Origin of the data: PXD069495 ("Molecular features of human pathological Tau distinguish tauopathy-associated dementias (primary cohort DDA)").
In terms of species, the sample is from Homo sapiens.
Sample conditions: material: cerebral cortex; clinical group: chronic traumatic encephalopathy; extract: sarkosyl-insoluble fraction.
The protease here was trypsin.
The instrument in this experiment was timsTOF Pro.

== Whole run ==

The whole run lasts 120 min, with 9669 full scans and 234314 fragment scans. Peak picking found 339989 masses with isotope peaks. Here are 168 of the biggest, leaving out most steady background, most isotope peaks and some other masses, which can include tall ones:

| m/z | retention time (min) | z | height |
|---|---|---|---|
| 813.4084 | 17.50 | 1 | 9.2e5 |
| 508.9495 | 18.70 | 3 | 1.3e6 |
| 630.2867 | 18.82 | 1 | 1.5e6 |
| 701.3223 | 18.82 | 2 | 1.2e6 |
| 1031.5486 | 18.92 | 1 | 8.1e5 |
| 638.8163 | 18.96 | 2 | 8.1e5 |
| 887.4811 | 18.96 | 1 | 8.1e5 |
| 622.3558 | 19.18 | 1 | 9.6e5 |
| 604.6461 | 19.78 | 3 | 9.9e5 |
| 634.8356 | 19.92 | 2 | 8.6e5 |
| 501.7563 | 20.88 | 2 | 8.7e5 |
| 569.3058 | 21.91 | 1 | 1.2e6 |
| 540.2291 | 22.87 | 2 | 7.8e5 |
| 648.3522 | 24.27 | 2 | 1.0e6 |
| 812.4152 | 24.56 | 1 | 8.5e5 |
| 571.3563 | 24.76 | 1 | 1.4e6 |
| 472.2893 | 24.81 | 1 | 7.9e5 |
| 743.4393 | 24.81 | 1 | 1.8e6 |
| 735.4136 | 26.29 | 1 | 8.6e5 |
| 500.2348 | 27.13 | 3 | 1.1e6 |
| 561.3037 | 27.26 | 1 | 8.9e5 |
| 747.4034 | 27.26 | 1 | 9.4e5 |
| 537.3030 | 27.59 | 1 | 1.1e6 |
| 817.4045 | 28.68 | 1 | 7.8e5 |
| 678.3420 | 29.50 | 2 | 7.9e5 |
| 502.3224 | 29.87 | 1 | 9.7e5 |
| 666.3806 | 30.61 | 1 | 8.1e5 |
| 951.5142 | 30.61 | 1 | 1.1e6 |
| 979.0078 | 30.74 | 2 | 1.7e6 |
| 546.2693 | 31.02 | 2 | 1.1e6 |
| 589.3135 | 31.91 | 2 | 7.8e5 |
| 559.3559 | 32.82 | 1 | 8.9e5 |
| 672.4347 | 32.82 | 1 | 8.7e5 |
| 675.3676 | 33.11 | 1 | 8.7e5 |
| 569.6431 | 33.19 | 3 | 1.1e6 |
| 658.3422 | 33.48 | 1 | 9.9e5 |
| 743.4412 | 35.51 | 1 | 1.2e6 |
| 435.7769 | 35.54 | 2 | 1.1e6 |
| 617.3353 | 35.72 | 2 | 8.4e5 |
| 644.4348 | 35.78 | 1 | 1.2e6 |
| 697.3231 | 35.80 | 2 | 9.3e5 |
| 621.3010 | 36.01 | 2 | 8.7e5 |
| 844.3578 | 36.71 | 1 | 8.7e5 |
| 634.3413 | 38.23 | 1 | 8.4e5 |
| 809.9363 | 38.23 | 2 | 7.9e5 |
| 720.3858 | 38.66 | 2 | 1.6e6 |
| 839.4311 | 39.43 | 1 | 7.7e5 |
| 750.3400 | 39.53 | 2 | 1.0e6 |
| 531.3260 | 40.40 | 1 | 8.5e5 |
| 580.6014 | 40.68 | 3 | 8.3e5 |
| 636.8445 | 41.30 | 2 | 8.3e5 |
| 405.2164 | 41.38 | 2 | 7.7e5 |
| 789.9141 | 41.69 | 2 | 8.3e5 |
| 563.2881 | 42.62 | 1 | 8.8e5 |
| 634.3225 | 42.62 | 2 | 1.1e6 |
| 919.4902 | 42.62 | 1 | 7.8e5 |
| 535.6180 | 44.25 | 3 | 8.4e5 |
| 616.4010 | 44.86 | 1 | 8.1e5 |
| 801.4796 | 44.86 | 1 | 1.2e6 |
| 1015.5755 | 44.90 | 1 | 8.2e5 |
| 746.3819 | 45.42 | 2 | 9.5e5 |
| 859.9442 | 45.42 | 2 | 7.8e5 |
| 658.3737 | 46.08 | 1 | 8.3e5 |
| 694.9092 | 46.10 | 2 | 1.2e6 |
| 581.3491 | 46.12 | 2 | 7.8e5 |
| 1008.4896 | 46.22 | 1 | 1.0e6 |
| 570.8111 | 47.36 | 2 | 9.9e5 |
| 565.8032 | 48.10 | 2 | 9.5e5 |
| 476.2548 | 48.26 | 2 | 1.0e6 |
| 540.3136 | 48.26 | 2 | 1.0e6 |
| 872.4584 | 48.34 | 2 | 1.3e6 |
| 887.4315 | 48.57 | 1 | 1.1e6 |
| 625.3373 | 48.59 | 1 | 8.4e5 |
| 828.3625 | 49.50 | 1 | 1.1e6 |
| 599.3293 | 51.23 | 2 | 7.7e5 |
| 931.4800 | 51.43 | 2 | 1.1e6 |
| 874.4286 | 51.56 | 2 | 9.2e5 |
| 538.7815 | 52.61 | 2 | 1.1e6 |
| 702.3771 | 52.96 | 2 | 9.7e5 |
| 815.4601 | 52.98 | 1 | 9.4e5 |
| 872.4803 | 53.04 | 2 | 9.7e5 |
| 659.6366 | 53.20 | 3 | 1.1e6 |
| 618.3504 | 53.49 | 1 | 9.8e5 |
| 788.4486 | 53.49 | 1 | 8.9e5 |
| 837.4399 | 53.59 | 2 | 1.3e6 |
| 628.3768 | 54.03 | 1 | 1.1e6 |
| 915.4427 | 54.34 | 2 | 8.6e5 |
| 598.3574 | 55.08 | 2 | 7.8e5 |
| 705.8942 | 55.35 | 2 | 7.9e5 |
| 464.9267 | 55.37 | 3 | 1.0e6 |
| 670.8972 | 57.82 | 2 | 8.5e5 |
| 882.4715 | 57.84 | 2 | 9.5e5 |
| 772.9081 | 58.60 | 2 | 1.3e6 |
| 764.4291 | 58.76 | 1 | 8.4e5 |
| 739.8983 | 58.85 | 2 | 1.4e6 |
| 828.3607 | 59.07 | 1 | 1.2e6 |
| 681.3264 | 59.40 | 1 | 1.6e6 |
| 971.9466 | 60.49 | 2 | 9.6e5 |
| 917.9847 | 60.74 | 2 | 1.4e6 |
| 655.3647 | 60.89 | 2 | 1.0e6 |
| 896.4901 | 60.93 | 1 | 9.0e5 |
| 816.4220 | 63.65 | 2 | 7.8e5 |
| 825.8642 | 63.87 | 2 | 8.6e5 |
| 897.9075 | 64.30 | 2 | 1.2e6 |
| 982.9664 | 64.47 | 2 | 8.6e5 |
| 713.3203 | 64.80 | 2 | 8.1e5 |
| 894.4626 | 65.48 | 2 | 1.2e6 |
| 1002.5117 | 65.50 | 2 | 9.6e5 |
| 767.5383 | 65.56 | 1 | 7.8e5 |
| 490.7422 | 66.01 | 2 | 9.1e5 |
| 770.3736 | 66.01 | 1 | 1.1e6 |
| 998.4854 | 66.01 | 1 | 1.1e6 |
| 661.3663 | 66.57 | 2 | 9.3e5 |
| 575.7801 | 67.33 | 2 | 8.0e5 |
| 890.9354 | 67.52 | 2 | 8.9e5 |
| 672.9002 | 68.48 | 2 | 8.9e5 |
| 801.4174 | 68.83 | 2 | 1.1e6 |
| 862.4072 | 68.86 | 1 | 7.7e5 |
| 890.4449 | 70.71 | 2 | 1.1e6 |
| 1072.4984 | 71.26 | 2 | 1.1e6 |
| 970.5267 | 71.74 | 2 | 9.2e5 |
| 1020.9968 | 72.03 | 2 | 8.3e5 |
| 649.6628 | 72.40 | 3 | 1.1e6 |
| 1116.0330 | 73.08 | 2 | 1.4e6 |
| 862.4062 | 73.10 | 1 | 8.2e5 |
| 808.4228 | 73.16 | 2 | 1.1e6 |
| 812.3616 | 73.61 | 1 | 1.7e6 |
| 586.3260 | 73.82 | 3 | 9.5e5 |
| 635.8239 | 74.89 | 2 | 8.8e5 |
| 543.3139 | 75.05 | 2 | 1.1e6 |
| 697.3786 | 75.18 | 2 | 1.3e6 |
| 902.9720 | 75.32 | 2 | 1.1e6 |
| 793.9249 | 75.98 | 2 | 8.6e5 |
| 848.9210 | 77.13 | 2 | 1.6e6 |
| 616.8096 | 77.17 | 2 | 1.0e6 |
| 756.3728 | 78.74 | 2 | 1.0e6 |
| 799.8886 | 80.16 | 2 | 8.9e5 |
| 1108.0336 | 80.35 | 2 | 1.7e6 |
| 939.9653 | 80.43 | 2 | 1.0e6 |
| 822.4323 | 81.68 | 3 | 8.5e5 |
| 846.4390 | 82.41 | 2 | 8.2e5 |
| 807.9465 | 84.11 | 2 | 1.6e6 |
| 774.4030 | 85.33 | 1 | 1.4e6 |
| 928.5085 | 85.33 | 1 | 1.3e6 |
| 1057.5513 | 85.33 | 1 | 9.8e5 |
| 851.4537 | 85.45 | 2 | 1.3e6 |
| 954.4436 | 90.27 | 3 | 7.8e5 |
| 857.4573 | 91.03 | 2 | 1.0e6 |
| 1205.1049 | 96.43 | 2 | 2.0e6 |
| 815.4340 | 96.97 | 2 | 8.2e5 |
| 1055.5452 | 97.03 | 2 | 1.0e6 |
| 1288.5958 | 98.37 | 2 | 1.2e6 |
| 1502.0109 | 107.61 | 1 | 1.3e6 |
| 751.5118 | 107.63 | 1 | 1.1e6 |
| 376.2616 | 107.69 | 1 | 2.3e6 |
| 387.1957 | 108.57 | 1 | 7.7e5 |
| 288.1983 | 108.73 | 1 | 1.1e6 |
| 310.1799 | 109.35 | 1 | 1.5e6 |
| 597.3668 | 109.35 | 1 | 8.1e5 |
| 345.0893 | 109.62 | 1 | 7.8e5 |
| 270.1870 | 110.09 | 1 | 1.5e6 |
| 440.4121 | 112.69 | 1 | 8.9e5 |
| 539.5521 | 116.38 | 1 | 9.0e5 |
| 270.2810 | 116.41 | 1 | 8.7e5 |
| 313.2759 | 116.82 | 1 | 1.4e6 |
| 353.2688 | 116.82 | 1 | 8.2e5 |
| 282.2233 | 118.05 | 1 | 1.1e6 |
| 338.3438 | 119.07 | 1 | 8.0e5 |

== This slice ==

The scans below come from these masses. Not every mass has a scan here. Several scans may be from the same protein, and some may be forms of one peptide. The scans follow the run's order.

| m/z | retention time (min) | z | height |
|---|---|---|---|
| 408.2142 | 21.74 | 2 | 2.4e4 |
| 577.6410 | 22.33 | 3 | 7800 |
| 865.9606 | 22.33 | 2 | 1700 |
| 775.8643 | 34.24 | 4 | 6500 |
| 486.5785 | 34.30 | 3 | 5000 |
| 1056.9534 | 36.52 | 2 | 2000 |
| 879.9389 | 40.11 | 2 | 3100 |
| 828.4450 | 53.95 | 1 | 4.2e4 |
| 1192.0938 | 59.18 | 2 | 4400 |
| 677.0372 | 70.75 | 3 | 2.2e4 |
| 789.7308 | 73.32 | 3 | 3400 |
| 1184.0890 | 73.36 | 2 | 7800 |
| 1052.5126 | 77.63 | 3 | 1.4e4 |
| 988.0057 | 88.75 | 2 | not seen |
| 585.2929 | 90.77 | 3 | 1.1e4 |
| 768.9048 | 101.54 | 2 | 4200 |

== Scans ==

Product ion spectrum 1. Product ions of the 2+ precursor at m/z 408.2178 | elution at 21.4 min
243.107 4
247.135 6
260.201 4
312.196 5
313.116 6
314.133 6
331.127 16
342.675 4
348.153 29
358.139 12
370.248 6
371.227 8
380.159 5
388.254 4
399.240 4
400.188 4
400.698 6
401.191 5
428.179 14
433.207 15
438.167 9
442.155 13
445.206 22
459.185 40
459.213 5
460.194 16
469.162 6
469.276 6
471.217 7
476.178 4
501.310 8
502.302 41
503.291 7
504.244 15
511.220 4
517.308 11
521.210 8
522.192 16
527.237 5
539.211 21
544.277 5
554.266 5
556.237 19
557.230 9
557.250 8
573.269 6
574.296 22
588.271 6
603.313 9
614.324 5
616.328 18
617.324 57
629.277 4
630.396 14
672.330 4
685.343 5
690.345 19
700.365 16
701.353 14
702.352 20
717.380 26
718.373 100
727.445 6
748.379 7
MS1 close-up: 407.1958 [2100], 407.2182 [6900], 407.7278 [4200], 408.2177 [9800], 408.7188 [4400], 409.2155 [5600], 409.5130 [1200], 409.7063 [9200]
Match: PTDNQIK (0.95)
From: NAD(P)H dehydrogenase [quinone] 1 (NQO1, P15559)
Labelled peaks:
243.107 4 unassigned
247.135 6 unassigned
260.201 4 y2
312.196 5 unassigned
313.116 6 internal-TDN-H2O
314.133 6 b3
331.127 16 internal-TDN
342.675 4 unassigned
348.153 29 unassigned
358.139 12 internal-DNQ
370.248 6 y3-H2O
371.227 8 y3-NH3
380.159 5 unassigned
388.254 4 y3
399.240 4 unassigned
400.188 4 unassigned
400.698 6 unassigned
401.191 5 unassigned
428.179 14 b4
433.207 15 unassigned
438.167 9 unassigned
442.155 13 unassigned
445.206 22 unassigned
459.185 40 internal-TDNQ
459.213 5 unassigned
460.194 16 unassigned
469.162 6 unassigned
469.276 6 unassigned
471.217 7 internal-DNQI
476.178 4 unassigned
501.310 8 unassigned
502.302 41 y4
503.291 7 unassigned
504.244 15 unassigned
511.220 4 unassigned
517.308 11 unassigned
521.210 8 unassigned
522.192 16 unassigned
527.237 5 unassigned
539.211 21 b5-NH3
544.277 5 unassigned
554.266 5 unassigned
556.237 19 b5
557.230 9 unassigned
557.250 8 unassigned
573.269 6 unassigned
574.296 22 unassigned
588.271 6 unassigned
603.313 9 unassigned
614.324 5 unassigned
616.328 18 unassigned
617.324 57 y5
629.277 4 unassigned
630.396 14 unassigned
672.330 4 unassigned
685.343 5 unassigned
690.345 19 unassigned
700.365 16 y6-H2O
701.353 14 y6-NH3
702.352 20 unassigned
717.380 26 unassigned
718.373 100 y6
727.445 6 unassigned
748.379 7 unassigned

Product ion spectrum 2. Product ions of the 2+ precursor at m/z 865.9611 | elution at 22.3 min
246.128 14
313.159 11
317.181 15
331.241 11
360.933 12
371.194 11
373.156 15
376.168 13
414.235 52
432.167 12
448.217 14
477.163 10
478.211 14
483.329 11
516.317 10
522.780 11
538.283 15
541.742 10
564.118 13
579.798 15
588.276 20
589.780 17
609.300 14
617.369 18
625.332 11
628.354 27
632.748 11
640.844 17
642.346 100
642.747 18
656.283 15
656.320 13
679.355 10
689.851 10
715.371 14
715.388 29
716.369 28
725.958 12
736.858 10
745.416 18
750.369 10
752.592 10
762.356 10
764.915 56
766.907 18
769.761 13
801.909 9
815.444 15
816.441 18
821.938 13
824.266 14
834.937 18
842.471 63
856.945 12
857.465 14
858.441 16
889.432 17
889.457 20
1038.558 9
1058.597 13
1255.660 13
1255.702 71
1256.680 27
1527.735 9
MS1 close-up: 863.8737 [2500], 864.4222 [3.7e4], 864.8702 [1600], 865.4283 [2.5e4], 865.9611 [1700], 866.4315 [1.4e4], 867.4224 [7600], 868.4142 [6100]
Match: TTVC[Propionamide]PTSKPQTQGLAK (0.99)
From: Proto-oncogene tyrosine-protein kinase Src (SRC, P12931)
Labelled peaks:
246.128 14 unassigned
313.159 11 unassigned
317.181 15 internal-TSK
331.241 11 unassigned
360.933 12 unassigned
371.194 11 unassigned
373.156 15 internal-C[Propionamide]PT
376.168 13 unassigned
414.235 52 internal-PTSK
432.167 12 unassigned
448.217 14 unassigned
477.163 10 unassigned
478.211 14 unassigned
483.329 11 unassigned
516.317 10 y5
522.780 11 unassigned
538.283 15 unassigned
541.742 10 unassigned
564.118 13 unassigned
579.798 15 unassigned
588.276 20 unassigned
589.780 17 unassigned
609.300 14 unassigned
617.369 18 y6
625.332 11 internal-PQTQGL
628.354 27 y12^2
632.748 11 unassigned
640.844 17 unassigned
642.346 100 unassigned
642.747 18 unassigned
656.283 15 unassigned
656.320 13 b6-H2O
679.355 10 unassigned
689.851 10 unassigned
715.371 14 y13^2
715.388 29 unassigned
716.369 28 unassigned
725.958 12 unassigned
736.858 10 unassigned
745.416 18 y7
750.369 10 unassigned
752.592 10 unassigned
762.356 10 unassigned
764.915 56 y14^2
766.907 18 unassigned
769.761 13 unassigned
801.909 9 unassigned
815.444 15 y15^2
816.441 18 unassigned
821.938 13 unassigned
824.266 14 unassigned
834.937 18 unassigned
842.471 63 y8
856.945 12 precursor-H2O^2
857.465 14 unassigned
858.441 16 unassigned
889.432 17 unassigned
889.457 20 b8
1038.558 9 unassigned
1058.597 13 unassigned
1255.660 13 unassigned
1255.702 71 y12
1256.680 27 unassigned
1527.735 9 unassigned

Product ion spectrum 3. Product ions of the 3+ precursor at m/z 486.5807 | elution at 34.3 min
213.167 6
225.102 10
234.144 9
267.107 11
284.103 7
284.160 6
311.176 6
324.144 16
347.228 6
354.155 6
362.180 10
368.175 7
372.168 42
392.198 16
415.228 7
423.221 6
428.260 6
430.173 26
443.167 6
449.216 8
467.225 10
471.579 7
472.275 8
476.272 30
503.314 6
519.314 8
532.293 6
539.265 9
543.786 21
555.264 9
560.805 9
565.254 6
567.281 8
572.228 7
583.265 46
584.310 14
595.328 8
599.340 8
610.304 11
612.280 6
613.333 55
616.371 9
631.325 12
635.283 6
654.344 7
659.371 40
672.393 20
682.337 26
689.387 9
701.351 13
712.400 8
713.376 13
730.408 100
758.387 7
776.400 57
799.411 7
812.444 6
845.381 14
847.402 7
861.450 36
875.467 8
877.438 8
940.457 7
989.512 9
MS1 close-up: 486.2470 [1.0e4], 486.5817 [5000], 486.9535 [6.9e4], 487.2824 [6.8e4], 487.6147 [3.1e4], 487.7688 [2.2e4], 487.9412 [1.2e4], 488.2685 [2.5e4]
Match: HSFPNVYHELSK (0.99)
From: Lysophospholipase-like protein 1 (LYPLAL1, Q5VWZ2)
Labelled peaks:
213.167 6 unassigned
225.102 10 b2
234.144 9 y2
267.107 11 unassigned
284.103 7 unassigned
284.160 6 unassigned
311.176 6 unassigned
324.144 16 unassigned
347.228 6 y3
354.155 6 b3-H2O
362.180 10 unassigned
368.175 7 unassigned
372.168 42 b3
392.198 16 unassigned
415.228 7 unassigned
423.221 6 unassigned
428.260 6 unassigned
430.173 26 internal-YHE
443.167 6 unassigned
449.216 8 unassigned
467.225 10 internal-HELS
471.579 7 unassigned
472.275 8 unassigned
476.272 30 y4
503.314 6 unassigned
519.314 8 unassigned
532.293 6 unassigned
539.265 9 unassigned
543.786 21 y9^2
555.264 9 unassigned
560.805 9 unassigned
565.254 6 b5-H2O
567.281 8 unassigned
572.228 7 unassigned
583.265 46 b5
584.310 14 unassigned
595.328 8 y5-H2O
599.340 8 unassigned
610.304 11 unassigned
612.280 6 unassigned
613.333 55 y5
616.371 9 unassigned
631.325 12 unassigned
635.283 6 unassigned
654.344 7 unassigned
659.371 40 unassigned
672.393 20 unassigned
682.337 26 b6
689.387 9 unassigned
701.351 13 unassigned
712.400 8 unassigned
713.376 13 unassigned
730.408 100 unassigned
758.387 7 y6-H2O
776.400 57 y6
799.411 7 unassigned
812.444 6 unassigned
845.381 14 unassigned
847.402 7 unassigned
861.450 36 unassigned
875.467 8 y7
877.438 8 unassigned
940.457 7 unassigned
989.512 9 y8

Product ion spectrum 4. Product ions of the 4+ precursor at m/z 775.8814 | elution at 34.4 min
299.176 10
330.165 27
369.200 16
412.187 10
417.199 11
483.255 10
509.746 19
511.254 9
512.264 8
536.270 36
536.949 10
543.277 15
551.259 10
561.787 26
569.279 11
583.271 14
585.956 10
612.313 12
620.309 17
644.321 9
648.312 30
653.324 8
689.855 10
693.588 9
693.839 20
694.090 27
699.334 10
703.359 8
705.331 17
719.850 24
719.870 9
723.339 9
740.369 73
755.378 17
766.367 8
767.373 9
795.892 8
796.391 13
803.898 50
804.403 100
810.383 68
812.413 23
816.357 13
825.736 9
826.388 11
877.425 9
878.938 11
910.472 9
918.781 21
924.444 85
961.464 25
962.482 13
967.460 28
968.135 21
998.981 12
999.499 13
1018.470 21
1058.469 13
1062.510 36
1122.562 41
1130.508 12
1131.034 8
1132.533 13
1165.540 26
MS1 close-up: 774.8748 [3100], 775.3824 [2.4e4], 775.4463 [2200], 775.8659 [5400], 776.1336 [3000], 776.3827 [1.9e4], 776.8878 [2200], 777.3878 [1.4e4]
Match: SLEPAENVHGAGGGAFPASQTPSKPASADGHR (0.90)
From: Proto-oncogene tyrosine-protein kinase Src (SRC, P12931)
Labelled peaks:
299.176 10 unassigned
330.165 27 b3
369.200 16 y3
412.187 10 unassigned
417.199 11 unassigned
483.255 10 unassigned
509.746 19 unassigned
511.254 9 internal-PAENV
512.264 8 unassigned
536.270 36 y16^3
536.949 10 unassigned
543.277 15 unassigned
551.259 10 unassigned
561.787 26 y11^2
569.279 11 unassigned
583.271 14 unassigned
585.956 10 unassigned
612.313 12 y12^2
620.309 17 unassigned
644.321 9 unassigned
648.312 30 internal-PAENVH
653.324 8 unassigned
689.855 10 unassigned
693.588 9 y29^4
693.839 20 y29^4 M+1
694.090 27 y29^4 M+2
699.334 10 unassigned
703.359 8 unassigned
705.331 17 unassigned
719.850 24 y14^2
719.870 9 unassigned
723.339 9 b7-H2O
740.369 73 unassigned
755.378 17 y15^2
766.367 8 unassigned
767.373 9 unassigned
795.892 8 unassigned
796.391 13 b17^2
803.898 50 y16^2
804.403 100 unassigned
810.383 68 y8
812.413 23 unassigned
816.357 13 unassigned
825.736 9 unassigned
826.388 11 unassigned
877.425 9 y17^2
878.938 11 unassigned
910.472 9 unassigned
918.781 21 unassigned
924.444 85 y29^3
961.464 25 y20-NH3^2
962.482 13 unassigned
967.460 28 y30^3
968.135 21 unassigned
998.981 12 unassigned
999.499 13 unassigned
1018.470 21 unassigned
1058.469 13 unassigned
1062.510 36 y23^2
1122.562 41 y11
1130.508 12 unassigned
1131.034 8 y24^2
1132.533 13 unassigned
1165.540 26 unassigned

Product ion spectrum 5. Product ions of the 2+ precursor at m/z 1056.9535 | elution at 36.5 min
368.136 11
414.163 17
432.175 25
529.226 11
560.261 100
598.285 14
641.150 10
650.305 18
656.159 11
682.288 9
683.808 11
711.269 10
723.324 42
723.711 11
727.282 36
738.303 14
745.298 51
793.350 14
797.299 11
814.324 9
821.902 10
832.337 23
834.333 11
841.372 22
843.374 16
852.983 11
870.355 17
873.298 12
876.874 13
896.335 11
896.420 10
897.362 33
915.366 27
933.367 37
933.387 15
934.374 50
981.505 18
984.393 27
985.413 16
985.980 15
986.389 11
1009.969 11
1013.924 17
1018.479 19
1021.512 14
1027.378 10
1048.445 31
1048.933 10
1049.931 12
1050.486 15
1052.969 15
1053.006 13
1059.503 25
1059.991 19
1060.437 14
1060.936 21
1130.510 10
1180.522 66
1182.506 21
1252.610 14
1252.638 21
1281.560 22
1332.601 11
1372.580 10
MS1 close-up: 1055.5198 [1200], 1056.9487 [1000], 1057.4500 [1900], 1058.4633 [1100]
Match: TDTNPSESTPVSC[Propionamide]YPC[Propionamide]NR (0.99)
From: GRB2-associated and regulator of MAPK protein 1 (GAREM1, Q9H706)
Labelled peaks:
368.136 11 unassigned
414.163 17 b4-H2O
432.175 25 b4
529.226 11 b5
560.261 100 y4
598.285 14 unassigned
641.150 10 unassigned
650.305 18 unassigned
656.159 11 unassigned
682.288 9 unassigned
683.808 11 unassigned
711.269 10 unassigned
723.324 42 y5
723.711 11 unassigned
727.282 36 b7-H2O
738.303 14 unassigned
745.298 51 b7
793.350 14 unassigned
797.299 11 unassigned
814.324 9 b8-H2O
821.902 10 unassigned
832.337 23 b8
834.333 11 unassigned
841.372 22 y14^2
843.374 16 unassigned
852.983 11 unassigned
870.355 17 unassigned
873.298 12 unassigned
876.874 13 unassigned
896.335 11 unassigned
896.420 10 unassigned
897.362 33 y6
915.366 27 b9-H2O
933.367 37 unassigned
933.387 15 b9
934.374 50 unassigned
981.505 18 unassigned
984.393 27 y7
985.413 16 unassigned
985.980 15 unassigned
986.389 11 unassigned
1009.969 11 unassigned
1013.924 17 unassigned
1018.479 19 unassigned
1021.512 14 unassigned
1027.378 10 unassigned
1048.445 31 precursor-NH3^2
1048.933 10 unassigned
1049.931 12 unassigned
1050.486 15 unassigned
1052.969 15 unassigned
1053.006 13 unassigned
1059.503 25 unassigned
1059.991 19 unassigned
1060.437 14 unassigned
1060.936 21 unassigned
1130.510 10 unassigned
1180.522 66 y9
1182.506 21 unassigned
1252.610 14 unassigned
1252.638 21 unassigned
1281.560 22 y10
1332.601 11 unassigned
1372.580 10 b13-H2O

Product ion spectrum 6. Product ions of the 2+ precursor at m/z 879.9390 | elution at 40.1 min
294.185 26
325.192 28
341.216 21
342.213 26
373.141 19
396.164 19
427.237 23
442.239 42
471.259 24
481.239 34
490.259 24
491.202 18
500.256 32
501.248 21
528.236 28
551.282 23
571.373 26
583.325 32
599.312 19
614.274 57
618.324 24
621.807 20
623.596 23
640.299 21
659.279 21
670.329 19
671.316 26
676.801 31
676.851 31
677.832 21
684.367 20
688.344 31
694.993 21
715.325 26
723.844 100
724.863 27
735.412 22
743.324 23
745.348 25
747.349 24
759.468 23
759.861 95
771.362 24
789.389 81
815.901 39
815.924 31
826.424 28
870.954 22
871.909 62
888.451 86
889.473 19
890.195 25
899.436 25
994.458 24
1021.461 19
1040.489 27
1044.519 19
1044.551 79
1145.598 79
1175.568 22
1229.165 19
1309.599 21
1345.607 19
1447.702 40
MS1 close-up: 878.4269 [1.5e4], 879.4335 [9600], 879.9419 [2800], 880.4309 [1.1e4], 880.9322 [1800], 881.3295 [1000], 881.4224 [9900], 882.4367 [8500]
Match: GALAGEDTGVVTHEQFK (0.99)
From: Serine/threonine-protein kinase PAK 6 (PAK6, Q9NQU5)
Labelled peaks:
294.185 26 y2
325.192 28 unassigned
341.216 21 unassigned
342.213 26 unassigned
373.141 19 unassigned
396.164 19 unassigned
427.237 23 unassigned
442.239 42 unassigned
471.259 24 unassigned
481.239 34 b6-H2O
490.259 24 unassigned
491.202 18 unassigned
500.256 32 unassigned
501.248 21 unassigned
528.236 28 unassigned
551.282 23 y4
571.373 26 unassigned
583.325 32 unassigned
599.312 19 unassigned
614.274 57 b7
618.324 24 unassigned
621.807 20 y11-H2O^2
623.596 23 unassigned
640.299 21 unassigned
659.279 21 unassigned
670.329 19 y5-H2O
671.316 26 y5-NH3
676.801 31 unassigned
676.851 31 unassigned
677.832 21 unassigned
684.367 20 unassigned
688.344 31 y5
694.993 21 unassigned
715.325 26 b8
723.844 100 y13^2
724.863 27 unassigned
735.412 22 unassigned
743.324 23 unassigned
745.348 25 unassigned
747.349 24 unassigned
759.468 23 unassigned
759.861 95 unassigned
771.362 24 unassigned
789.389 81 y6
815.901 39 y15^2
815.924 31 unassigned
826.424 28 unassigned
870.954 22 unassigned
871.909 62 unassigned
888.451 86 y7
889.473 19 unassigned
890.195 25 unassigned
899.436 25 unassigned
994.458 24 unassigned
1021.461 19 unassigned
1040.489 27 unassigned
1044.519 19 unassigned
1044.551 79 y9
1145.598 79 y10
1175.568 22 unassigned
1229.165 19 unassigned
1309.599 21 unassigned
1345.607 19 unassigned
1447.702 40 b15-H2O

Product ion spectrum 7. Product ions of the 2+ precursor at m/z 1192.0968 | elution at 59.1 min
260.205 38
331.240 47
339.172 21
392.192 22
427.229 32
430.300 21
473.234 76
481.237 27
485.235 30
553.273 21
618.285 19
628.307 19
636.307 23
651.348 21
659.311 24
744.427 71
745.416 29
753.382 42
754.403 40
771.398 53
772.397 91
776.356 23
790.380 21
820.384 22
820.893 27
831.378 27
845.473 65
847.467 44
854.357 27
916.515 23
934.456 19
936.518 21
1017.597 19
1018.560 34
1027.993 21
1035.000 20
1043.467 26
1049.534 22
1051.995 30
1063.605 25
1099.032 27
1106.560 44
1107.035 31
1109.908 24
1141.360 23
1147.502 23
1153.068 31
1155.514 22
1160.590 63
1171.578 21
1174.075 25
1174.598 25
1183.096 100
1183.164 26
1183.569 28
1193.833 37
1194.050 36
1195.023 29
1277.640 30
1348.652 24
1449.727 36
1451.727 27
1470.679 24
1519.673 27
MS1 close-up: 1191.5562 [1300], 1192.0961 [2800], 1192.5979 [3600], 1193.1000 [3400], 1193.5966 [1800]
Match: IGQGASGTVYTAM[Oxidation]DVATGQEVAIK (0.90)
From: Serine/threonine-protein kinase PAK 1 (PAK1, Q13153)
Labelled peaks:
260.205 38 unassigned
331.240 47 y3
339.172 21 b4-NH3
392.192 22 unassigned
427.229 32 b5
430.300 21 y4
473.234 76 unassigned
481.237 27 unassigned
485.235 30 unassigned
553.273 21 b7-H2O
618.285 19 unassigned
628.307 19 unassigned
636.307 23 unassigned
651.348 21 unassigned
659.311 24 unassigned
744.427 71 y7
745.416 29 unassigned
753.382 42 b9-H2O
754.403 40 unassigned
771.398 53 b9
772.397 91 unassigned
776.356 23 unassigned
790.380 21 unassigned
820.384 22 unassigned
820.893 27 unassigned
831.378 27 unassigned
845.473 65 y8
847.467 44 unassigned
854.357 27 unassigned
916.515 23 y9
934.456 19 b10
936.518 21 unassigned
1017.597 19 unassigned
1018.560 34 unassigned
1027.993 21 unassigned
1035.000 20 unassigned
1043.467 26 unassigned
1049.534 22 unassigned
1051.995 30 unassigned
1063.605 25 unassigned
1099.032 27 unassigned
1106.560 44 b12
1107.035 31 y22^2
1109.908 24 unassigned
1141.360 23 unassigned
1147.502 23 unassigned
1153.068 31 unassigned
1155.514 22 unassigned
1160.590 63 unassigned
1171.578 21 unassigned
1174.075 25 unassigned
1174.598 25 unassigned
1183.096 100 precursor-H2O^2
1183.164 26 unassigned
1183.569 28 precursor-NH3^2
1193.833 37 unassigned
1194.050 36 unassigned
1195.023 29 unassigned
1277.640 30 y12
1348.652 24 y13
1449.727 36 y14
1451.727 27 unassigned
1470.679 24 unassigned
1519.673 27 unassigned

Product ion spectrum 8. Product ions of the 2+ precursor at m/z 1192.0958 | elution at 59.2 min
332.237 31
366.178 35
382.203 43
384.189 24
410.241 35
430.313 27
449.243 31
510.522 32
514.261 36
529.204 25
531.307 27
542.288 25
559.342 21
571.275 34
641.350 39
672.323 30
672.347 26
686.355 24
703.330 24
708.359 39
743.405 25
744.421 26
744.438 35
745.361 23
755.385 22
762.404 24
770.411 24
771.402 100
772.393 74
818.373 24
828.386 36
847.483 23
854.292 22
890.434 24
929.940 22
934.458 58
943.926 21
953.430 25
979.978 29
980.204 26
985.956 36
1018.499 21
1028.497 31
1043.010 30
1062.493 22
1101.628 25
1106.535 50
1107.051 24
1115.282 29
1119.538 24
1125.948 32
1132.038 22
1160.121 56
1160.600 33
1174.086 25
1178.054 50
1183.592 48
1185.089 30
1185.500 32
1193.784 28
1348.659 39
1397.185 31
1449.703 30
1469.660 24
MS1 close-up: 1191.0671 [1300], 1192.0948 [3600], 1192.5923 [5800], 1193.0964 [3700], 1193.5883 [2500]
Same precursor as scan 7 and at about the same time. Shared peaks include scan 7's b9, b10, b12, y7, y13, y14 and y22^2.
Match: IGQGASGTVYTAM[Oxidation]DVATGQEVAIK (0.90)
From: Serine/threonine-protein kinase PAK 1 (PAK1, Q13153)
Labelled peaks:
332.237 31 unassigned
366.178 35 unassigned
382.203 43 unassigned
384.189 24 unassigned
410.241 35 unassigned
430.313 27 unassigned
449.243 31 unassigned
510.522 32 unassigned
514.261 36 b6
529.204 25 unassigned
531.307 27 unassigned
542.288 25 unassigned
559.342 21 y5
571.275 34 b7
641.350 39 unassigned
672.323 30 b8
672.347 26 unassigned
686.355 24 unassigned
703.330 24 unassigned
708.359 39 unassigned
743.405 25 a9
744.421 26 y7
744.438 35 unassigned
745.361 23 unassigned
755.385 22 unassigned
762.404 24 unassigned
770.411 24 unassigned
771.402 100 b9
772.393 74 unassigned
818.373 24 unassigned
828.386 36 unassigned
847.483 23 unassigned
854.292 22 unassigned
890.434 24 unassigned
929.940 22 unassigned
934.458 58 b10
943.926 21 unassigned
953.430 25 unassigned
979.978 29 unassigned
980.204 26 unassigned
985.956 36 unassigned
1018.499 21 b11-NH3
1028.497 31 unassigned
1043.010 30 y21^2
1062.493 22 unassigned
1101.628 25 unassigned
1106.535 50 b12
1107.051 24 y22^2
1115.282 29 unassigned
1119.538 24 unassigned
1125.948 32 unassigned
1132.038 22 unassigned
1160.121 56 unassigned
1160.600 33 unassigned
1174.086 25 unassigned
1178.054 50 unassigned
1183.592 48 precursor-NH3^2
1185.089 30 unassigned
1185.500 32 unassigned
1193.784 28 unassigned
1348.659 39 y13
1397.185 31 unassigned
1449.703 30 y14
1469.660 24 unassigned

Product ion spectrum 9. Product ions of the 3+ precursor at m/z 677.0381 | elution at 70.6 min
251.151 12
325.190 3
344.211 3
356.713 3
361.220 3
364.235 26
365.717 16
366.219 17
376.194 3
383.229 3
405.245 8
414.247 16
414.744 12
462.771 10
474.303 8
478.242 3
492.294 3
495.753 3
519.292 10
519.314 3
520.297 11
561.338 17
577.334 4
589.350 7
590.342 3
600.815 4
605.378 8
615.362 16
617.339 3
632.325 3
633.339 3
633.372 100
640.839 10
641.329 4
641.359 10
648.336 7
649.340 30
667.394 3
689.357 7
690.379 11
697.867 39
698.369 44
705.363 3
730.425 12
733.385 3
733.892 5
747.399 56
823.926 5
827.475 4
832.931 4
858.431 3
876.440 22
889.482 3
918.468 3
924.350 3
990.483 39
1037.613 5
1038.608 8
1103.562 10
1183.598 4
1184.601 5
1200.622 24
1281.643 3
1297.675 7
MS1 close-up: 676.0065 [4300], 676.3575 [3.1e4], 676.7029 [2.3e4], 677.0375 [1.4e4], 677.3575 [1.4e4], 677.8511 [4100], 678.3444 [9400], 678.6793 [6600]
Match: LPAPPC[Propionamide]PDPGALPGLGRSSR (0.50)
From: Kelch domain-containing protein 7A (KLHDC7A, Q5VTJ3), if the peptide is right
Labelled peaks:
251.151 12 unassigned
325.190 3 unassigned
344.211 3 unassigned
356.713 3 unassigned
361.220 3 b4-H2O
364.235 26 unassigned
365.717 16 unassigned
366.219 17 unassigned
376.194 3 unassigned
383.229 3 unassigned
405.245 8 unassigned
414.247 16 unassigned
414.744 12 unassigned
462.771 10 y9-H2O^2
474.303 8 unassigned
478.242 3 unassigned
492.294 3 unassigned
495.753 3 unassigned
519.292 10 unassigned
519.314 3 unassigned
520.297 11 unassigned
561.338 17 unassigned
577.334 4 unassigned
589.350 7 unassigned
590.342 3 unassigned
600.815 4 unassigned
605.378 8 unassigned
615.362 16 unassigned
617.339 3 unassigned
632.325 3 b6-H2O
633.339 3 y13-NH3^2
633.372 100 unassigned
640.839 10 unassigned
641.329 4 unassigned
641.359 10 unassigned
648.336 7 unassigned
649.340 30 unassigned
667.394 3 unassigned
689.357 7 unassigned
690.379 11 y14^2
697.867 39 unassigned
698.369 44 unassigned
705.363 3 unassigned
730.425 12 unassigned
733.385 3 unassigned
733.892 5 unassigned
747.399 56 b7
823.926 5 unassigned
827.475 4 unassigned
832.931 4 unassigned
858.431 3 unassigned
876.440 22 unassigned
889.482 3 unassigned
918.468 3 unassigned
924.350 3 unassigned
990.483 39 unassigned
1037.613 5 unassigned
1038.608 8 unassigned
1103.562 10 unassigned
1183.598 4 unassigned
1184.601 5 unassigned
1200.622 24 b12
1281.643 3 unassigned
1297.675 7 b13
Likely also present: LHLPTAPPPLNEGESLVSR, charge 3, m/z 676.37; its peaks: 251.151 b2, 364.235 b3, 474.303 y4, 561.338 y5, 633.372 b6, 730.425 b7, 827.475 b8, 876.440 y8, 990.483 y9, 1037.613 b10, 1103.562 y10

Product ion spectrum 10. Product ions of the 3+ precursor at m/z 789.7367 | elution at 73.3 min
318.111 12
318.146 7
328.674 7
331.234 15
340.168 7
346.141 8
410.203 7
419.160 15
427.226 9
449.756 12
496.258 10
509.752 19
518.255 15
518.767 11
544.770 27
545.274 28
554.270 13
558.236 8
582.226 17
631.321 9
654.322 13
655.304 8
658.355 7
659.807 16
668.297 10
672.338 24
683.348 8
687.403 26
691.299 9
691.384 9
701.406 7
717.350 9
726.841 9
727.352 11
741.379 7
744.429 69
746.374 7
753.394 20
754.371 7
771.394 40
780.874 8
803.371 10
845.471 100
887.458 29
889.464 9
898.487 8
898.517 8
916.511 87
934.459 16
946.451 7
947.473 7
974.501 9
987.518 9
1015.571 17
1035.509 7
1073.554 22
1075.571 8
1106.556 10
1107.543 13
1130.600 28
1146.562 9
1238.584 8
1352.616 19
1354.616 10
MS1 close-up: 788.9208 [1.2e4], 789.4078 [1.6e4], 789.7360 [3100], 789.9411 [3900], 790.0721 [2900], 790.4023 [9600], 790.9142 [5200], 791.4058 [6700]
Relative to scan 8, this peptide measures about 15.99 Da lighter. The peaks in common include that scan's b8, b9, b10, b12 and y7.
Match: IGQGASGTVYTAMDVATGQEVAIK (0.99)
From: Serine/threonine-protein kinase PAK 1 (PAK1, Q13153)
Labelled peaks:
318.111 12 internal-AMD
318.146 7 unassigned
328.674 7 unassigned
331.234 15 y3
340.168 7 unassigned
346.141 8 internal-MDV
410.203 7 b5-NH3
419.160 15 internal-TAMD
427.226 9 b5
449.756 12 y9-H2O^2
496.258 10 b6-H2O
509.752 19 unassigned
518.255 15 unassigned
518.767 11 unassigned
544.770 27 unassigned
545.274 28 unassigned
554.270 13 unassigned
558.236 8 unassigned
582.226 17 unassigned
631.321 9 y12^2
654.322 13 b8-H2O
655.304 8 b8-NH3
658.355 7 unassigned
659.807 16 unassigned
668.297 10 unassigned
672.338 24 b8
683.348 8 unassigned
687.403 26 y6
691.299 9 unassigned
691.384 9 unassigned
701.406 7 unassigned
717.350 9 unassigned
726.841 9 unassigned
727.352 11 unassigned
741.379 7 unassigned
744.429 69 y7
746.374 7 unassigned
753.394 20 b9-H2O
754.371 7 b9-NH3
771.394 40 b9
780.874 8 unassigned
803.371 10 unassigned
845.471 100 y8
887.458 29 unassigned
889.464 9 unassigned
898.487 8 y9-H2O
898.517 8 unassigned
916.511 87 y9
934.459 16 b10
946.451 7 unassigned
947.473 7 unassigned
974.501 9 unassigned
987.518 9 unassigned
1015.571 17 y10
1035.509 7 b11
1073.554 22 unassigned
1075.571 8 unassigned
1106.556 10 b12
1107.543 13 unassigned
1130.600 28 y11
1146.562 9 unassigned
1238.584 8 unassigned
1352.616 19 b14
1354.616 10 unassigned

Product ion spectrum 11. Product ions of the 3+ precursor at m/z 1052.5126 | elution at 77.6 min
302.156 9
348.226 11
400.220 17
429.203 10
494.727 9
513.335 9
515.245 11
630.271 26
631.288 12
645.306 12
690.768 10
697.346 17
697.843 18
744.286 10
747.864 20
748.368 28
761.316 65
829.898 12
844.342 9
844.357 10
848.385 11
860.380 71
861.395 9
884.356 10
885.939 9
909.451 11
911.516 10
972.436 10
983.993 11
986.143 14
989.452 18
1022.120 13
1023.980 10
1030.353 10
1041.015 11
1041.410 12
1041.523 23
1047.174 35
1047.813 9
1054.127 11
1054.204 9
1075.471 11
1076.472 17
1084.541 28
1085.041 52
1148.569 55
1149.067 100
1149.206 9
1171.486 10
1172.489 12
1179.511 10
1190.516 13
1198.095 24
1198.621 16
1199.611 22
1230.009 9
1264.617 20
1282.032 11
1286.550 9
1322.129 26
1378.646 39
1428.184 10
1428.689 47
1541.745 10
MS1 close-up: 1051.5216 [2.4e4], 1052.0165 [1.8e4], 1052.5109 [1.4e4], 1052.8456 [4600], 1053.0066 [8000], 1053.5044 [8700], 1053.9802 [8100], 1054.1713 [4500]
Match: SNVVDDMVQSNPVLYTPGEEPDHC[Propionamide]VVIK (0.90)
From: Inositol-3-phosphate synthase 1 (ISYNA1, Q9NPH2)
Labelled peaks:
302.156 9 unassigned
348.226 11 unassigned
400.220 17 b4
429.203 10 unassigned
494.727 9 unassigned
513.335 9 unassigned
515.245 11 b5
630.271 26 b6
631.288 12 unassigned
645.306 12 unassigned
690.768 10 unassigned
697.346 17 y12^2
697.843 18 y12^2 M+1
744.286 10 b7-NH3
747.864 20 y13^2
748.368 28 y13^2 M+1
761.316 65 b7
829.898 12 unassigned
844.342 9 unassigned
844.357 10 unassigned
848.385 11 unassigned
860.380 71 b8
861.395 9 unassigned
884.356 10 unassigned
885.939 9 y15^2
909.451 11 unassigned
911.516 10 unassigned
972.436 10 unassigned
983.993 11 y17^2
986.143 14 unassigned
989.452 18 unassigned
1022.120 13 unassigned
1023.980 10 unassigned
1030.353 10 unassigned
1041.015 11 y18^2
1041.410 12 unassigned
1041.523 23 y18^2 M+1
1047.174 35 unassigned
1047.813 9 unassigned
1054.127 11 unassigned
1054.204 9 unassigned
1075.471 11 b10
1076.472 17 unassigned
1084.541 28 y19^2
1085.041 52 y19^2 M+1
1148.569 55 y20^2
1149.067 100 y20^2 M+1
1149.206 9 unassigned
1171.486 10 b11-H2O
1172.489 12 b11-NH3
1179.511 10 unassigned
1190.516 13 unassigned
1198.095 24 y21^2
1198.621 16 unassigned
1199.611 22 unassigned
1230.009 9 unassigned
1264.617 20 unassigned
1282.032 11 unassigned
1286.550 9 b12
1322.129 26 unassigned
1378.646 39 y24^2
1428.184 10 y25^2
1428.689 47 unassigned
1541.745 10 unassigned

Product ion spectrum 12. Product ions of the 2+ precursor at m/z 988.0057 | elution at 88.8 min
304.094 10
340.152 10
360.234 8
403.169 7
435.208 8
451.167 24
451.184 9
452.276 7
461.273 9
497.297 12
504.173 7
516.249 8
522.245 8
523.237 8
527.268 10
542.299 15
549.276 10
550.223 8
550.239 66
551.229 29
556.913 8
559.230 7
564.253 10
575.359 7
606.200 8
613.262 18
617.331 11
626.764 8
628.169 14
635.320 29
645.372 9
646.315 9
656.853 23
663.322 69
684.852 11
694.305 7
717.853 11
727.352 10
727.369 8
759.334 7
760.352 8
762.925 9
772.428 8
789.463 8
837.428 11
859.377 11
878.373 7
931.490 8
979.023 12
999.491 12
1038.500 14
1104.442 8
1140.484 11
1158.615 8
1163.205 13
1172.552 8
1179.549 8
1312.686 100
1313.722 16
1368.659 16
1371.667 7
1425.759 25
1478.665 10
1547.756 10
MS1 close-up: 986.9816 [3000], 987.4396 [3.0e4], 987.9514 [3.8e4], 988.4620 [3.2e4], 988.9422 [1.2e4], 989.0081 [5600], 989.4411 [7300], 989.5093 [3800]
Match: FC[Propionamide]EVIPGLNDTAENLLR (0.90)
From: Inositol-3-phosphate synthase 1 (ISYNA1, Q9NPH2)
Labelled peaks:
304.094 10 unassigned
340.152 10 unassigned
360.234 8 unassigned
403.169 7 internal-C[Propionamide]EV
435.208 8 unassigned
451.167 24 b3
451.184 9 unassigned
452.276 7 unassigned
461.273 9 unassigned
497.297 12 unassigned
504.173 7 unassigned
516.249 8 internal-C[Propionamide]EVI
522.245 8 a4
523.237 8 unassigned
527.268 10 unassigned
542.299 15 unassigned
549.276 10 unassigned
550.223 8 unassigned
550.239 66 b4
551.229 29 unassigned
556.913 8 unassigned
559.230 7 unassigned
564.253 10 unassigned
575.359 7 unassigned
606.200 8 unassigned
613.262 18 unassigned
617.331 11 unassigned
626.764 8 unassigned
628.169 14 unassigned
635.320 29 unassigned
645.372 9 unassigned
646.315 9 unassigned
656.853 23 y12^2
663.322 69 b5
684.852 11 unassigned
694.305 7 unassigned
717.853 11 unassigned
727.352 10 unassigned
727.369 8 unassigned
759.334 7 unassigned
760.352 8 unassigned
762.925 9 y14^2
772.428 8 unassigned
789.463 8 unassigned
837.428 11 unassigned
859.377 11 unassigned
878.373 7 unassigned
931.490 8 y8
979.023 12 unassigned
999.491 12 unassigned
1038.500 14 unassigned
1104.442 8 unassigned
1140.484 11 unassigned
1158.615 8 y10
1163.205 13 unassigned
1172.552 8 unassigned
1179.549 8 unassigned
1312.686 100 y12
1313.722 16 unassigned
1368.659 16 unassigned
1371.667 7 unassigned
1425.759 25 y13
1478.665 10 unassigned
1547.756 10 unassigned

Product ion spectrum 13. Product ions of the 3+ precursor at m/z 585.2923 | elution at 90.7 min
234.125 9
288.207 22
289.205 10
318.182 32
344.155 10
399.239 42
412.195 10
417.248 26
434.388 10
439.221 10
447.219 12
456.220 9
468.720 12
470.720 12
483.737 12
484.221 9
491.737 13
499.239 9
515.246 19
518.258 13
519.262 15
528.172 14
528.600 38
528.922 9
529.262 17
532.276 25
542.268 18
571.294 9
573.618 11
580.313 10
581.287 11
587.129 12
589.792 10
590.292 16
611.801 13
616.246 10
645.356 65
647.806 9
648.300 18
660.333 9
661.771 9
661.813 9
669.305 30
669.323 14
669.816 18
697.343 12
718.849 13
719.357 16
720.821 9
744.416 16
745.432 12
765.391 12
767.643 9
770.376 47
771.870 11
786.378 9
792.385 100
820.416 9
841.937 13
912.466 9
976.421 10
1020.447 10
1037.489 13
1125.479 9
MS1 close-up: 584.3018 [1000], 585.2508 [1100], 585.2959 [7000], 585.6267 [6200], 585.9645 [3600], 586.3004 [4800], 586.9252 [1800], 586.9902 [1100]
Match: RRMHDLNDALDELR (0.90)
From: Class E basic helix-loop-helix protein 22 (BHLHE22, Q8NFJ8)
Labelled peaks:
234.125 9 unassigned
288.207 22 y2
289.205 10 unassigned
318.182 32 unassigned
344.155 10 unassigned
399.239 42 y3-H2O
412.195 10 unassigned
417.248 26 y3
434.388 10 unassigned
439.221 10 unassigned
447.219 12 unassigned
456.220 9 unassigned
468.720 12 unassigned
470.720 12 unassigned
483.737 12 unassigned
484.221 9 unassigned
491.737 13 unassigned
499.239 9 unassigned
515.246 19 y4-NH3
518.258 13 unassigned
519.262 15 unassigned
528.172 14 unassigned
528.600 38 unassigned
528.922 9 unassigned
529.262 17 unassigned
532.276 25 y4
542.268 18 unassigned
571.294 9 unassigned
573.618 11 unassigned
580.313 10 unassigned
581.287 11 unassigned
587.129 12 unassigned
589.792 10 unassigned
590.292 16 unassigned
611.801 13 b10^2
616.246 10 unassigned
645.356 65 y5
647.806 9 unassigned
648.300 18 unassigned
660.333 9 unassigned
661.771 9 unassigned
661.813 9 unassigned
669.305 30 unassigned
669.323 14 b11^2
669.816 18 unassigned
697.343 12 unassigned
718.849 13 unassigned
719.357 16 unassigned
720.821 9 unassigned
744.416 16 unassigned
745.432 12 unassigned
765.391 12 unassigned
767.643 9 unassigned
770.376 47 unassigned
771.870 11 unassigned
786.378 9 unassigned
792.385 100 b6-NH3
820.416 9 unassigned
841.937 13 unassigned
912.466 9 unassigned
976.421 10 unassigned
1020.447 10 unassigned
1037.489 13 unassigned
1125.479 9 unassigned

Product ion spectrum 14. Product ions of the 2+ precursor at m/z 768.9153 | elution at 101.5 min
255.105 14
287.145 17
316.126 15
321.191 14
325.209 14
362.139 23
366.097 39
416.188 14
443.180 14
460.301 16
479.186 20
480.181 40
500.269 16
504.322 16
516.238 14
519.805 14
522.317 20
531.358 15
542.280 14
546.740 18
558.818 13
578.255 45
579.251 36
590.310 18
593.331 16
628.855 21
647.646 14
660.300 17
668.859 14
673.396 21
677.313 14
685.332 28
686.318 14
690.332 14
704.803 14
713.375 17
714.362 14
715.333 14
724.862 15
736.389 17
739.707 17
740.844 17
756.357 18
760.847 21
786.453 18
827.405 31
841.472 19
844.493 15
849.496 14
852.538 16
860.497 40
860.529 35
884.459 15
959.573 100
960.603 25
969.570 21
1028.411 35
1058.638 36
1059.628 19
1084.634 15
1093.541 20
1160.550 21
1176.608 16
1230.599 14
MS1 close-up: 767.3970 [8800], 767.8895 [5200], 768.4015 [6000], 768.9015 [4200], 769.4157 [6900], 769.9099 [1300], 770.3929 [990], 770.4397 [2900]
Match: C[Trioxidation]VDLVVSELATVIK (0.40)
From: Isoform 3 of Dynamin-2 (DNM2, P50570-3), if the peptide is right
Labelled peaks:
255.105 14 unassigned
287.145 17 unassigned
316.126 15 unassigned
321.191 14 unassigned
325.209 14 unassigned
362.139 23 unassigned
366.097 39 b3
416.188 14 unassigned
443.180 14 unassigned
460.301 16 unassigned
479.186 20 b4
480.181 40 unassigned
500.269 16 unassigned
504.322 16 unassigned
516.238 14 unassigned
519.805 14 unassigned
522.317 20 unassigned
531.358 15 y5
542.280 14 unassigned
546.740 18 unassigned
558.818 13 unassigned
578.255 45 b5
579.251 36 unassigned
590.310 18 unassigned
593.331 16 unassigned
628.855 21 unassigned
647.646 14 unassigned
660.300 17 unassigned
668.859 14 unassigned
673.396 21 unassigned
677.313 14 b6
685.332 28 unassigned
686.318 14 unassigned
690.332 14 unassigned
704.803 14 unassigned
713.375 17 unassigned
714.362 14 unassigned
715.333 14 unassigned
724.862 15 unassigned
736.389 17 unassigned
739.707 17 unassigned
740.844 17 unassigned
756.357 18 unassigned
760.847 21 unassigned
786.453 18 unassigned
827.405 31 unassigned
841.472 19 unassigned
844.493 15 unassigned
849.496 14 unassigned
852.538 16 unassigned
860.497 40 y8
860.529 35 unassigned
884.459 15 unassigned
959.573 100 y9
960.603 25 unassigned
969.570 21 unassigned
1028.411 35 unassigned
1058.638 36 y10
1059.628 19 unassigned
1084.634 15 unassigned
1093.541 20 unassigned
1160.550 21 b11-H2O
1176.608 16 unassigned
1230.599 14 unassigned

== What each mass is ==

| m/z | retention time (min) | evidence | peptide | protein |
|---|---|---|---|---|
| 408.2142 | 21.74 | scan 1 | PTDNQIK | NQO1 |
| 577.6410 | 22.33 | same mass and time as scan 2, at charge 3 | TTVC[Propionamide]PTSKPQTQGLAK | SRC |
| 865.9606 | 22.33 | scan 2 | TTVC[Propionamide]PTSKPQTQGLAK | SRC |
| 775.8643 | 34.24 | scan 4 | SLEPAENVHGAGGGAFPASQTPSKPASADGHR | SRC |
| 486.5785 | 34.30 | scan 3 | HSFPNVYHELSK | LYPLAL1 |
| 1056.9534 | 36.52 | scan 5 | TDTNPSESTPVSC[Propionamide]YPC[Propionamide]NR | GAREM1 |
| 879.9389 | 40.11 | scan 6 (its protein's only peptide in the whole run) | GALAGEDTGVVTHEQFK | PAK6 (rests on one peptide) |
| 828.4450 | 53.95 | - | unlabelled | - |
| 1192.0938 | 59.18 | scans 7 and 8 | IGQGASGTVYTAM[Oxidation]DVATGQEVAIK | PAK1 |
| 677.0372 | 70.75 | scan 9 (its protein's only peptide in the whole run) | LPAPPC[Propionamide]PDPGALPGLGRSSR (only a guess) | KLHDC7A, if the peptide is right (rests on one peptide) |
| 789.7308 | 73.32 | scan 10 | IGQGASGTVYTAMDVATGQEVAIK | PAK1 |
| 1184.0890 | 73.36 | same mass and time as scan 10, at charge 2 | IGQGASGTVYTAMDVATGQEVAIK | PAK1 |
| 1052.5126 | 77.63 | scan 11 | SNVVDDMVQSNPVLYTPGEEPDHC[Propionamide]VVIK | ISYNA1 |
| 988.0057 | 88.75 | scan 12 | FC[Propionamide]EVIPGLNDTAENLLR | ISYNA1 |
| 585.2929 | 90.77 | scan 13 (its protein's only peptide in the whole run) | RRMHDLNDALDELR | BHLHE22 (rests on one peptide) |
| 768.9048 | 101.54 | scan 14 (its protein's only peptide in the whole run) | C[Trioxidation]VDLVVSELATVIK (only a guess) | DNM2, if the peptide is right (rests on one peptide) |

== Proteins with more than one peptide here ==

- Scans 2 and 4: 2 peptides of Proto-oncogene tyrosine-protein kinase Src (SRC, P12931). These scans cover residues 17-48 and 245-260 of its 536 residues.
- Scans 11 and 12: 2 peptides of Inositol-3-phosphate synthase 1 (ISYNA1, Q9NPH2). These scans cover residues 234-250 and 357-384 of its 558 residues.